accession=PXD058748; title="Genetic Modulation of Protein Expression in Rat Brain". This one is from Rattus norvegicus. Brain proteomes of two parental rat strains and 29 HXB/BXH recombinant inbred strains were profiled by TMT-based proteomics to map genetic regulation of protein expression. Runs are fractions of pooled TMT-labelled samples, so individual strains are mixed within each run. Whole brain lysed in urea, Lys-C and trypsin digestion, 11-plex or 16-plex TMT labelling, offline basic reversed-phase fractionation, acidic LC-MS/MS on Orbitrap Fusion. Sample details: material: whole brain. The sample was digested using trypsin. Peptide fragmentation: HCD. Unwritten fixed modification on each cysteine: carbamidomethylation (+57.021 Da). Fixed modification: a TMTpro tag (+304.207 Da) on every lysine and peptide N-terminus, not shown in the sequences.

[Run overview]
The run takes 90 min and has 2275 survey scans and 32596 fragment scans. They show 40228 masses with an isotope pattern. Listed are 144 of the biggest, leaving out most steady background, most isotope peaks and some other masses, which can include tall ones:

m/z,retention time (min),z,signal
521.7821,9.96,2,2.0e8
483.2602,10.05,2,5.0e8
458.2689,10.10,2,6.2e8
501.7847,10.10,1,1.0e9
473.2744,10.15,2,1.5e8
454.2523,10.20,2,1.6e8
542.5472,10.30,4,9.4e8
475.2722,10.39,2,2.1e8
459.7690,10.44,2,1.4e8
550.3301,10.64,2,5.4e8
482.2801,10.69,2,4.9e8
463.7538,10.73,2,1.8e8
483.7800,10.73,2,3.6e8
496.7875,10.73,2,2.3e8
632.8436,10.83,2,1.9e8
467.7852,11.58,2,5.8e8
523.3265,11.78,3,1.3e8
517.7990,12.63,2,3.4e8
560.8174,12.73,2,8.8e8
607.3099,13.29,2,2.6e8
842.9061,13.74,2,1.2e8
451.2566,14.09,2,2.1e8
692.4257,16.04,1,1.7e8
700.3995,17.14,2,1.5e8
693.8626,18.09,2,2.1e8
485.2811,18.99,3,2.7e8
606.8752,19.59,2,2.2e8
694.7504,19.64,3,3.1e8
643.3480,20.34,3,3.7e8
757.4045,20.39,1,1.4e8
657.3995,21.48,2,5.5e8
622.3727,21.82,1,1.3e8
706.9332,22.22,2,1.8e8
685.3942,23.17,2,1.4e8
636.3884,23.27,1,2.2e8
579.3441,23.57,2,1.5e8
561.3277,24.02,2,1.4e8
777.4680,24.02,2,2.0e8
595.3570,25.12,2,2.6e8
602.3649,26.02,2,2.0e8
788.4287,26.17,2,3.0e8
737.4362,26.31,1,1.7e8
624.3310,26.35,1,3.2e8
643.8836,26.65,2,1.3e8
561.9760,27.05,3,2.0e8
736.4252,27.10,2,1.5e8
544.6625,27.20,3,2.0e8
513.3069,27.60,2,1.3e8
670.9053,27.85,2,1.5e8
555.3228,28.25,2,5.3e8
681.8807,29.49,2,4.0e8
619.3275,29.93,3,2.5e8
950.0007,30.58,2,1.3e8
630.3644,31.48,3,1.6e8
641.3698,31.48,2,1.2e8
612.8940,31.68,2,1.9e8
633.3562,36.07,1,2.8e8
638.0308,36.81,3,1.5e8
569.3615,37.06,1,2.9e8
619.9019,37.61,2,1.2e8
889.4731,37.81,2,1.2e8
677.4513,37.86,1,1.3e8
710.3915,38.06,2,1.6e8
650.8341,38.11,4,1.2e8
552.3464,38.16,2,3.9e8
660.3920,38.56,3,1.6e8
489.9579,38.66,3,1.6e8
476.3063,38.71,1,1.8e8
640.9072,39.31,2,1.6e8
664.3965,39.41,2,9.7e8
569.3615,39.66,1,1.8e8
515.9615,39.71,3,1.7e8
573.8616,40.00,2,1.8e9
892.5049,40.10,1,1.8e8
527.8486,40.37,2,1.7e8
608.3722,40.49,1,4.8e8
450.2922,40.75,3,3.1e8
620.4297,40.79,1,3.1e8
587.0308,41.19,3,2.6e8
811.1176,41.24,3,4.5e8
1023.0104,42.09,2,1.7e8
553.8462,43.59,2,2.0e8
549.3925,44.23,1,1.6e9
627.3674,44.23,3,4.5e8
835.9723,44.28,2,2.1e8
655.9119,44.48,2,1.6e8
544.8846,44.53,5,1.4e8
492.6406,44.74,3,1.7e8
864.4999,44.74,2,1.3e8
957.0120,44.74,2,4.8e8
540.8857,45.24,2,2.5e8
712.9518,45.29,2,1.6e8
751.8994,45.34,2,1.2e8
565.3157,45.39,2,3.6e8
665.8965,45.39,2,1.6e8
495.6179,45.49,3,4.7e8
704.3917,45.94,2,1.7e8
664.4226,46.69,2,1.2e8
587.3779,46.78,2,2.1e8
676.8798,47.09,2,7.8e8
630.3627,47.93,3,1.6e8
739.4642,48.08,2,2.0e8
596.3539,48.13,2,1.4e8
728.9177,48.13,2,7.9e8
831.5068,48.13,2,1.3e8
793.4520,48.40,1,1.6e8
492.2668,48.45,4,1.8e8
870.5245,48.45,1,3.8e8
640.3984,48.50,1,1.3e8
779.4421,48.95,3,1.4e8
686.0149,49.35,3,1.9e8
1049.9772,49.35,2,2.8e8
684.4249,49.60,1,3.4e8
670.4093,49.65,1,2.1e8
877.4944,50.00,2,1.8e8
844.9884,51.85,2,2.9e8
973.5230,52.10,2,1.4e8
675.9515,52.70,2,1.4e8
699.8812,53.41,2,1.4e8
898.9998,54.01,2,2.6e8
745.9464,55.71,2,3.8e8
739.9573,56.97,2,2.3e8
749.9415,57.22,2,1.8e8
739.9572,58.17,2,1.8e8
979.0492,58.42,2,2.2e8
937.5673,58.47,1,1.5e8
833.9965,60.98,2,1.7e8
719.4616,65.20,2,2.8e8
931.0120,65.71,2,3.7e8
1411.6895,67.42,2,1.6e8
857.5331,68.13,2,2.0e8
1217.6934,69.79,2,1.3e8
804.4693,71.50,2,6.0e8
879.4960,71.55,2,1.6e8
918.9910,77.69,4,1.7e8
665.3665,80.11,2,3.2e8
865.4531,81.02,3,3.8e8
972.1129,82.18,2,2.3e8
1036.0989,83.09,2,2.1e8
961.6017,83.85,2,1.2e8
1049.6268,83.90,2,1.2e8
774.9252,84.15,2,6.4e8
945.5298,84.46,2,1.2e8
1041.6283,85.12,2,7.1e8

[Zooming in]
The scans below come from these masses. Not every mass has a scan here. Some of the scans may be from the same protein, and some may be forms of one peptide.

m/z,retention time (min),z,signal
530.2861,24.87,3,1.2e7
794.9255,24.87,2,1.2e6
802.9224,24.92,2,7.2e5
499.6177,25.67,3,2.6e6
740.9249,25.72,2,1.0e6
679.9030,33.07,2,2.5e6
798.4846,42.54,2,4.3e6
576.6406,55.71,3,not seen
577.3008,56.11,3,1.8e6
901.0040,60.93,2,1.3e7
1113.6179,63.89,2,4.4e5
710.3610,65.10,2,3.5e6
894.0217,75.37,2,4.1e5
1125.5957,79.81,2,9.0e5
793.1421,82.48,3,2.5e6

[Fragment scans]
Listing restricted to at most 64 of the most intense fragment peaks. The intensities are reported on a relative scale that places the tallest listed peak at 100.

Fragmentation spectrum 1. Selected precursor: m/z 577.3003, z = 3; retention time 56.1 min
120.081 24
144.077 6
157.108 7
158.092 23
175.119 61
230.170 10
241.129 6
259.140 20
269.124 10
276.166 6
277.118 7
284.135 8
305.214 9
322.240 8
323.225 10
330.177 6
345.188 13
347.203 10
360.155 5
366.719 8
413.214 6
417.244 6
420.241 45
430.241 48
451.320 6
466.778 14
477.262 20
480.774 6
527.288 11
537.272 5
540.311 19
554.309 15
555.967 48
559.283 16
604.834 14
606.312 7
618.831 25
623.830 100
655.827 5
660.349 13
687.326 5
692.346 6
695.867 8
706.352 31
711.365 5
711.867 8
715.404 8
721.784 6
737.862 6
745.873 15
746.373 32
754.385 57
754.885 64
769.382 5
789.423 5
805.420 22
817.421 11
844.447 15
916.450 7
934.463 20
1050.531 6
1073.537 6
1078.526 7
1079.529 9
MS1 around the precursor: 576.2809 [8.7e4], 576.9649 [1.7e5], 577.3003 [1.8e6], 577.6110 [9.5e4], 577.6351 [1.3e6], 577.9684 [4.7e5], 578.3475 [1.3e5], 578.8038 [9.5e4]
Peak labels:
175.119  y1
276.166  y2
347.203  y3
655.827  y11^2+
420.241  b1
477.262  b2
366.719  b4^2+
480.774  b6^2+
554.309  b7^2+
618.831  b8^2+
692.346  b9^2+
157.108  y1-18
158.092  y1-17
259.140  y2-17
330.177  y3-17
430.241  y4-64
559.283  y5-64
706.352  y6-64
805.420  y7-64
934.463  y8-64
623.830  y11-64^2+
715.404  b4-17
844.447  b5-17
769.382  b11-18^2+
555.967  p-64^3+
120.081  immonium F
305.214  tag ion
Sequence: DGVREVFEM[Oxidation]ATR
Reliability: 0.99
Protein: Transforming protein RhoA (Rhoa, P61589)

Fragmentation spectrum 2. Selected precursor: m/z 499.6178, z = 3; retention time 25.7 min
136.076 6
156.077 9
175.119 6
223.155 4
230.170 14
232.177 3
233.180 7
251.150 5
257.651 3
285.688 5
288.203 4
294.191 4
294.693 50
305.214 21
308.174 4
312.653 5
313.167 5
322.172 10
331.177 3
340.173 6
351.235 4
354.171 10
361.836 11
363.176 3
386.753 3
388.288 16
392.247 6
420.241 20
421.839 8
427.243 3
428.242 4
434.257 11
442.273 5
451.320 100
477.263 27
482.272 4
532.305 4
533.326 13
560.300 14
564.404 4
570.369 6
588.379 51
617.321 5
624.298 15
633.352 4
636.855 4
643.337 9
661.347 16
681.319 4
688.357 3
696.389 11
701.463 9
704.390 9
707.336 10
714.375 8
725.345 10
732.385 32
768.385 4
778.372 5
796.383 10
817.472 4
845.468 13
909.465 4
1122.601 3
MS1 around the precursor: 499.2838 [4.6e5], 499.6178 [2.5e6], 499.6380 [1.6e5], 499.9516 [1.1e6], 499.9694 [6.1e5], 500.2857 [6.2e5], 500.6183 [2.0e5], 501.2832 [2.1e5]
Peak labels:
451.320  y1
588.379  y2
294.693  y2^2+
701.463  y3
351.235  y3^2+
386.753  y4^2+
420.241  b1
477.263  b2
624.298  b3
725.345  b4
796.383  b5
909.465  b6
570.369  y2-18
560.300  b3-64
661.347  b4-64
707.336  b4-18
732.385  b5-64
778.372  b5-18
845.468  b6-64
392.247  a1
768.385  a5
223.155  int LH-28
251.150  int LH
305.214  tag ion
Sequence: DGM[Oxidation]TALHK
Reliability: 0.99
Protein: SH3 and multiple ankyrin repeat domains protein 1 (Shank1, Q9WV48) (or a close relative)

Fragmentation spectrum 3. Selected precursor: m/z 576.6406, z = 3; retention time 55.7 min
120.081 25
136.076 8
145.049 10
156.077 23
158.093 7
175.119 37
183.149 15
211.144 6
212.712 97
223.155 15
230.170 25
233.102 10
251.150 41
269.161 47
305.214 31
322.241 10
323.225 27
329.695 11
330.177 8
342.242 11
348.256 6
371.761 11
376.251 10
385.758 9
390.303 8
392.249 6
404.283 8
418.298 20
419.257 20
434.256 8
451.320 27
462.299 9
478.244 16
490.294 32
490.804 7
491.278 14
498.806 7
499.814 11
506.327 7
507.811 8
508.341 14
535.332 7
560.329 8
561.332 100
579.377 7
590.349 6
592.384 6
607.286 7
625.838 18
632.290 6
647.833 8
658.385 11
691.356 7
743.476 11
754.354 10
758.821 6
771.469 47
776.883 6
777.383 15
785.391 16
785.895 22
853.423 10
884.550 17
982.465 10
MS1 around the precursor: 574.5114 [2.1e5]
Peak labels:
175.119  y1
478.244  y4
607.286  y5
754.354  y6
853.423  y7
982.465  y8
647.833  y11^2+
434.256  b1
491.278  b2
590.349  b3
625.838  b8^2+
691.356  b9^2+
158.093  y1-17
330.177  y3-17
120.081  immonium F
305.214  tag ion
Sequence: EGVREVFEMATR
Reliability: 0.99
Protein: a variant or close relative of Transforming protein RhoA (Rhoa, P61589)

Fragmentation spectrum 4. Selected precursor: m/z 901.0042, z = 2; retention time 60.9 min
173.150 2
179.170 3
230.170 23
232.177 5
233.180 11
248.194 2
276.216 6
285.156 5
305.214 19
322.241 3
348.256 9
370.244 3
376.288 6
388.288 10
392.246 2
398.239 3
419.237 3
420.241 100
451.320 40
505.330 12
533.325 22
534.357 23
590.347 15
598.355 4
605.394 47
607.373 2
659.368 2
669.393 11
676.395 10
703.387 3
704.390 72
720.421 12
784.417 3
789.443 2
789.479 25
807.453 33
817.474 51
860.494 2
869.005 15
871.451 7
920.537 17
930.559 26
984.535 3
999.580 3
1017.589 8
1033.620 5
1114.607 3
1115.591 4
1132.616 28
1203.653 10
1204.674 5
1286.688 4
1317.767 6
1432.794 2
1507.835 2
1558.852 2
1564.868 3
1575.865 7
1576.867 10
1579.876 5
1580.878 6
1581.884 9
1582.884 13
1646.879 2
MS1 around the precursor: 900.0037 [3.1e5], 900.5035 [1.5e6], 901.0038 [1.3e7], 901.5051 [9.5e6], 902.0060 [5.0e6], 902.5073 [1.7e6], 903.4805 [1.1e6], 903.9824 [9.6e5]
Peak labels:
451.320  y1
598.355  y2
669.393  y3
784.417  y4
871.451  y5
984.535  y6
420.241  b1
533.325  b2
590.347  b3
704.390  b4
817.474  b5
930.559  b6
1017.589  b7
1132.616  b8
1203.653  b9
534.357  y2-64
605.394  y3-64
720.421  y4-64
807.453  y5-64
920.537  y6-64
1033.620  y7-64
1317.767  y10-64
999.580  b7-18
1114.607  b8-18
1115.591  b8-17
1286.688  b10-64
392.246  a1
505.330  a2
676.395  a4
789.479  a5
869.005  p-64^2+
285.156  int IGN
398.239  int IGNI
305.214  tag ion
Sequence: DIGNIISDAM[Oxidation]K
Reliability: 0.99
Protein: 60 kDa heat shock protein, mitochondrial (Hspd1, P63039)

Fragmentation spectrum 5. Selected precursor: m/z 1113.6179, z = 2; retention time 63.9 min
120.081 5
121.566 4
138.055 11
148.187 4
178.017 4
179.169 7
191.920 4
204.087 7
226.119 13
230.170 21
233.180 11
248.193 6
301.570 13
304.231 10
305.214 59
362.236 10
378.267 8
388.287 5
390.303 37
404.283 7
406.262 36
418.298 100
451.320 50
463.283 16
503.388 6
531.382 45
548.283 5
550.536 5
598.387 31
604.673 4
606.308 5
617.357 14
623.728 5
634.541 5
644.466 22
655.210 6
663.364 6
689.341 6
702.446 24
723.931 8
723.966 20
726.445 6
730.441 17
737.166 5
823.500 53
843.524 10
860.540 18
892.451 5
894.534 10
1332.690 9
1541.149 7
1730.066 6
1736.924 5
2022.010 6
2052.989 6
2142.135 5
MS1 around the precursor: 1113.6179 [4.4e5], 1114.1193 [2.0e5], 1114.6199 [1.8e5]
Peak labels:
451.320  y1
598.387  y2
726.445  y3
823.500  y4
894.534  y5
418.298  b1
531.382  b2
644.466  b3
860.540  b5
1332.690  b9
390.303  a1
503.388  a2
226.119  int PQ
120.081  immonium F
305.214  tag ion
Sequence: IILTDENDNAPQFK
Reliability: 0.99
Protein: Protocadherin Fat 2 (Fat2, O88277)

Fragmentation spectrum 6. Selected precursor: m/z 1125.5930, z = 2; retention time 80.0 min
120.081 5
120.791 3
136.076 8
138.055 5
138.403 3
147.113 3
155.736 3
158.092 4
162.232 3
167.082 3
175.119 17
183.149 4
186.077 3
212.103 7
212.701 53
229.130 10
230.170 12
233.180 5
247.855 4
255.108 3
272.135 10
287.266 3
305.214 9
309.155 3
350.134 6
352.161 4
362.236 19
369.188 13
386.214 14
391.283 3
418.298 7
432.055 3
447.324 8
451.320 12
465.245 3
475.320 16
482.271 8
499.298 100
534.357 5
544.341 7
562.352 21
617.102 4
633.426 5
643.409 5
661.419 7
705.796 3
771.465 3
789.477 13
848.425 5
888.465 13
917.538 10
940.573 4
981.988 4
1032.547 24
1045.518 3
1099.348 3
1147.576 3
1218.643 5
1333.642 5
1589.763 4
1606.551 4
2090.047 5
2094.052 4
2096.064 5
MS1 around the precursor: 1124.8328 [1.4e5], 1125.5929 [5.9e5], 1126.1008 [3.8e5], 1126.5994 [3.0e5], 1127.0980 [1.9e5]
Peak labels:
175.119  y1
386.214  y3
499.298  y4
848.425  y7
1032.547  y9
1147.576  y10
1333.642  y11
1589.763  y13
362.236  b1
475.320  b2
562.352  b3
661.419  b4
789.477  b5
917.538  b6
1218.643  b8
158.092  y1-17
272.135  y2-17
369.188  y3-17
482.271  y4-17
544.341  b3-18
643.409  b4-18
771.465  b5-18
447.324  a2
534.357  a3
633.426  a4
212.103  int PN
350.134  int YAD
136.076  immonium Y
305.214  tag ion
Sequence: GLSVQQWDAIYADLPNR
Reliability: 0.99
Protein: Phosphoacetylglucosamine mutase (Pgm3, A6I1U8)

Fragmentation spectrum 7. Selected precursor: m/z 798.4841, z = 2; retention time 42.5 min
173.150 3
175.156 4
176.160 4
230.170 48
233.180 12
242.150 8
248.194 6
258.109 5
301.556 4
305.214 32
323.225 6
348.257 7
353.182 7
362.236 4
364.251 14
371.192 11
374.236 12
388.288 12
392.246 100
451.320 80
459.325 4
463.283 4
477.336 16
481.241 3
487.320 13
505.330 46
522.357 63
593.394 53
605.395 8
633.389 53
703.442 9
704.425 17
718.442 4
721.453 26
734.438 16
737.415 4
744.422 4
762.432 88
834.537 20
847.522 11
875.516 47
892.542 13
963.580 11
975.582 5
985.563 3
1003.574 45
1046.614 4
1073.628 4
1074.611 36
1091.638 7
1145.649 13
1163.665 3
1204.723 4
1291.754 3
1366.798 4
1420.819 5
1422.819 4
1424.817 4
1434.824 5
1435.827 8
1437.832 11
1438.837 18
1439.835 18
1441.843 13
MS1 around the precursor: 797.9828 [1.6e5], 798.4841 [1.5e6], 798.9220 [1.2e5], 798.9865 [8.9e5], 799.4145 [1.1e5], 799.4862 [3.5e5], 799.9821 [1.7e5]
Peak labels:
451.320  y1
522.357  y2
593.394  y3
721.453  y4
834.537  y5
963.580  y6
1091.638  y7
1204.723  y8
392.246  b1
505.330  b2
633.389  b3
762.432  b4
875.516  b5
1003.574  b6
1074.611  b7
1145.649  b8
703.442  y4-18
704.425  y4-17
1073.628  y7-18
487.320  b2-18
744.422  b4-18
985.563  b6-18
364.251  a1
477.336  a2
605.395  a3
734.438  a4
847.522  a5
975.582  a6
1046.614  a7
242.150  int IQ
258.109  int QE
353.182  int IQE-18
371.192  int IQE
305.214  tag ion
Sequence: SIQELQAAK
Reliability: 0.99
Protein: Early endosome antigen 1 (Eea1, A0A8I6AIN6)

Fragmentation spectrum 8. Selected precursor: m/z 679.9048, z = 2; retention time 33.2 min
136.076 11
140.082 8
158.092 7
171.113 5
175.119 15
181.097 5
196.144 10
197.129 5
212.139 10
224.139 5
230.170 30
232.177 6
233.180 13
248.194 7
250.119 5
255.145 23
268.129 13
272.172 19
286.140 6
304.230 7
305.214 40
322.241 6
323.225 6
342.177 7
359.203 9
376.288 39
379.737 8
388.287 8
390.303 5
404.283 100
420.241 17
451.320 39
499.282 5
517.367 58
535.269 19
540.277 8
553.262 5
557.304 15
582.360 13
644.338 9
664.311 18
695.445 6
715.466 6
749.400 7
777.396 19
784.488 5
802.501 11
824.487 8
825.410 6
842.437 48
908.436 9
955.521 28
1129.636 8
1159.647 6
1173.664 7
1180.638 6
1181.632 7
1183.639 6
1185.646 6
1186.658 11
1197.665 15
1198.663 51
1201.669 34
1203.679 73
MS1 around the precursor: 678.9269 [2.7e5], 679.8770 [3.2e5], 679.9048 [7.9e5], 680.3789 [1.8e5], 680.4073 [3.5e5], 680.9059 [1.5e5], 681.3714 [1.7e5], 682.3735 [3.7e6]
Peak labels:
175.119  y1
272.172  y2
359.203  y3
557.304  y5
644.338  y6
842.437  y8
955.521  y9
404.283  b1
517.367  b2
715.466  b4
802.501  b5
158.092  y1-17
255.145  y2-17
342.177  y3-17
540.277  y5-17
825.410  y8-17
784.488  b5-18
376.288  a1
268.129  int PTS-18
286.140  int PTS
305.214  tag ion
Sequence: VLPTSPTSPR
Reliability: 0.99
Protein: SH3 and multiple ankyrin repeat domains protein 1 (Shank1, Q9WV48)

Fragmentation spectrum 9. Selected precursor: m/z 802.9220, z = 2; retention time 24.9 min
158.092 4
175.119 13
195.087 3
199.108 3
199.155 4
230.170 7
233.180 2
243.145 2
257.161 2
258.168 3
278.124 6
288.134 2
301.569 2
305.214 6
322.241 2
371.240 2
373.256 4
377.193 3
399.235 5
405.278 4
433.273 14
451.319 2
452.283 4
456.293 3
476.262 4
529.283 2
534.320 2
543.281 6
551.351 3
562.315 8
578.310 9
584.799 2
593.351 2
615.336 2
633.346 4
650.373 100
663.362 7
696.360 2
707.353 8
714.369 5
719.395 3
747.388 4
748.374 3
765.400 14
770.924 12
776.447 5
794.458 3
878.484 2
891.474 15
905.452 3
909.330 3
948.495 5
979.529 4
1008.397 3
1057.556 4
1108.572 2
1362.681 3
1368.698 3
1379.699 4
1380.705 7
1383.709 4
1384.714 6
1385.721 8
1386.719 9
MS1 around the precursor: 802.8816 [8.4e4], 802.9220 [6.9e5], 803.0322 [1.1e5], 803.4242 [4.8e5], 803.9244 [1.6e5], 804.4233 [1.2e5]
Peak labels:
175.119  y1
373.256  y3
714.369  y6
433.273  b1
562.315  b2
663.362  b3
776.447  b4
891.474  b5
948.495  b6
543.281  b7^2+
158.092  y1-17
257.161  y2-17
456.293  y4-64
593.351  y5-64
650.373  y6-64
765.400  y7-64
878.484  y8-64
979.529  y9-64
1108.572  y10-64
707.353  b10-17^2+
405.278  a1
534.320  a2
770.924  p-64^2+
305.214  tag ion
Sequence: QETLDGHM[Oxidation]VVR
Reliability: 0.99
Protein: Neural cell adhesion molecule 1 (Ncam1, P13596)

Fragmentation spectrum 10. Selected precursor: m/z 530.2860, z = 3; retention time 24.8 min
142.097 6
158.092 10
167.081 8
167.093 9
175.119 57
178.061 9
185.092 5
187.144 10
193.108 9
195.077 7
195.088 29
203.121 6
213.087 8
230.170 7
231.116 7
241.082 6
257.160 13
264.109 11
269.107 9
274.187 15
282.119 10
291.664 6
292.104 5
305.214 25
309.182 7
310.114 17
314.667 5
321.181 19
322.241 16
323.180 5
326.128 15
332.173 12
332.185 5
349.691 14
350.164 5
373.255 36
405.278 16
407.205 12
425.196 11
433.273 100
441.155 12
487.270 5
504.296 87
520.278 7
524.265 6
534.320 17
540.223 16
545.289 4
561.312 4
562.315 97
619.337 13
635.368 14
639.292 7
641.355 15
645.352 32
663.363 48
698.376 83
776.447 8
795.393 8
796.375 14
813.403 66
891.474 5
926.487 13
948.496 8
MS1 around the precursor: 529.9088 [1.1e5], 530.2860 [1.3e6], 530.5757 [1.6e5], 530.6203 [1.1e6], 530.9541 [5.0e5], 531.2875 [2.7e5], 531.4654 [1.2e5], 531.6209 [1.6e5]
Relative to scan 9, the neutral mass is about 15.99 Da lighter. Shared peaks include scan 9's b1, b2, b3, b4, b5, b6, y1 and y3. Shifted by that mass: that scan's y6 to 698.376.
Peak labels:
175.119  y1
274.187  y2
373.255  y3
504.296  y4
641.355  y5
321.181  y5^2+
698.376  y6
349.691  y6^2+
813.403  y7
407.205  y7^2+
926.487  y8
433.273  b1
562.315  b2
663.363  b3
776.447  b4
891.474  b5
948.496  b6
158.092  y1-17
257.160  y2-17
487.270  y4-17
795.393  y7-18
796.375  y7-17
545.289  b2-17
645.352  b3-18
405.278  a1
534.320  a2
635.368  a3
167.093  int GH-28
195.088  int GH
203.121  int MV-28
231.116  int MV
269.107  int HM
310.114  int DGH
326.128  int GHM
425.196  int GHMV
441.155  int DGHM
305.214  tag ion
Sequence: QETLDGHMVVR
Reliability: 0.99
Protein: Neural cell adhesion molecule 1 (Ncam1, P13596)

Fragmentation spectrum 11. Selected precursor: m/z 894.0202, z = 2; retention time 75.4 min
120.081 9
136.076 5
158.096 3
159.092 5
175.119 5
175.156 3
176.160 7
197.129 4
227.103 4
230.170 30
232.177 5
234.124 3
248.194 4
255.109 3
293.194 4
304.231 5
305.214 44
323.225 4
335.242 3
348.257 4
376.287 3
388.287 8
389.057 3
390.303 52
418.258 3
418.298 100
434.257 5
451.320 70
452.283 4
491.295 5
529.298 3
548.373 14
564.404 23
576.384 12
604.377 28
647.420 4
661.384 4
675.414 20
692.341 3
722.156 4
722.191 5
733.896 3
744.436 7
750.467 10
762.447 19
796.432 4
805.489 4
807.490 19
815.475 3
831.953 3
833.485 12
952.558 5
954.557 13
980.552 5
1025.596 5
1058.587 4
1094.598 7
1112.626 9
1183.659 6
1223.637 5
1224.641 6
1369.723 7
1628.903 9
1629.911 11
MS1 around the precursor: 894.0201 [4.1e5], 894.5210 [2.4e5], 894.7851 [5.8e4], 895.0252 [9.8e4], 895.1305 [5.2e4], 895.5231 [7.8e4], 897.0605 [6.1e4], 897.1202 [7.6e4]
Peak labels:
451.320  y1
564.404  y2
750.467  y4
807.490  y5
954.557  y6
1025.596  y7
1112.626  y8
1183.659  y9
418.298  b1
604.377  b2
675.414  b3
762.447  b4
833.485  b5
980.552  b6
1094.598  b8
1223.637  b9
744.436  b4-18
815.475  b5-18
390.303  a1
576.384  a2
647.420  a3
805.489  a5
952.558  a6
120.081  immonium F
159.092  immonium W
305.214  tag ion
1224.641  b9 isotope
Sequence: LWASAFGGEIK
Reliability: 0.99
Protein: Voltage-dependent calcium channel subunit alpha-2/delta-3 (Cacna2d3, Q8CFG5)

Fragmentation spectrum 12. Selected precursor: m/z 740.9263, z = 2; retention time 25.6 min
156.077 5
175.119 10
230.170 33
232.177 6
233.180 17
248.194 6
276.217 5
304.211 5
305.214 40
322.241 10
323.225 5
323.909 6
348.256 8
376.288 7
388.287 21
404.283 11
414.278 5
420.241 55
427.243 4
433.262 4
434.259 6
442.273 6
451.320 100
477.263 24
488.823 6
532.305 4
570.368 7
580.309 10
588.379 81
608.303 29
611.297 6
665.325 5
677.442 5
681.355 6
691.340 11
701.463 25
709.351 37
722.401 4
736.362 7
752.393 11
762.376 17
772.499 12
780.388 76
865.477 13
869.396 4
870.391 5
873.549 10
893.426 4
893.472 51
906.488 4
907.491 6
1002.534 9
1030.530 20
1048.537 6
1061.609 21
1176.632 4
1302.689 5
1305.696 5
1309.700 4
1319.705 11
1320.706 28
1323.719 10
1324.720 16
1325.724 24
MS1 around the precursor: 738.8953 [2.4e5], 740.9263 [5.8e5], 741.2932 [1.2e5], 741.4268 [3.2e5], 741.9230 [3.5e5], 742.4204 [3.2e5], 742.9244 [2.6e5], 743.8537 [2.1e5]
Relative to scan 2, the neutral mass is about 15.99 Da lighter. Recurring here: that scan's b1, b2, y1, y2 and y3. Moved by the same mass: that scan's b3 to 608.303, b4 to 709.351, b5 to 780.388, b6 to 893.472.
Peak labels:
451.320  y1
588.379  y2
701.463  y3
772.499  y4
873.549  y5
1061.609  y7
420.241  b1
477.263  b2
608.303  b3
709.351  b4
780.388  b5
893.472  b6
1030.530  b7
570.368  y2-18
691.340  b4-18
762.376  b5-18
580.309  a3
681.355  a4
752.393  a5
865.477  a6
1002.534  a7
305.214  tag ion
Sequence: DGMTALHK
Reliability: 0.99
Protein: SH3 and multiple ankyrin repeat domains protein 1 (Shank1, Q9WV48) (or a close relative)

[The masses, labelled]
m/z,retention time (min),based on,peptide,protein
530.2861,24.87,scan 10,QETLDGHMVVR,Ncam1
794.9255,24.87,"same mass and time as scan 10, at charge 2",QETLDGHMVVR,Ncam1
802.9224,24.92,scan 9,QETLDGHM[Oxidation]VVR,Ncam1
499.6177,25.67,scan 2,DGM[Oxidation]TALHK,Shank1 (or a close relative)
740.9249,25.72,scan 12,DGMTALHK,Shank1 (or a close relative)
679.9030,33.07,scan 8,VLPTSPTSPR,Shank1
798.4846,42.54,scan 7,SIQELQAAK,Eea1
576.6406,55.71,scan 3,EGVREVFEMATR,a variant or close relative of Rhoa
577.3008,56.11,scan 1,DGVREVFEM[Oxidation]ATR,Rhoa
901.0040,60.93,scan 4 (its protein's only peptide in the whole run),DIGNIISDAM[Oxidation]K,Hspd1 (rests on one peptide)
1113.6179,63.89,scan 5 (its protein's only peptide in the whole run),IILTDENDNAPQFK,Fat2 (rests on one peptide)
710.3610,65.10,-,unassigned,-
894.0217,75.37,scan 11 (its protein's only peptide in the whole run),LWASAFGGEIK,Cacna2d3 (rests on one peptide)
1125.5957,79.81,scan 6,GLSVQQWDAIYADLPNR,Pgm3
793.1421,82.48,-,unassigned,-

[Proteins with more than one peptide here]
- Scans 1 and 3: 2 peptides of Transforming protein RhoA (Rhoa, P61589) or of its close relatives.
- Scans 2, 8 and 12: 2 peptides of SH3 and multiple ankyrin repeat domains protein 1 (Shank1, Q9WV48). These scans cover residues 246-253 and 1532-1541 of its 2167 residues. 1 of the peptides could also come from a close relative.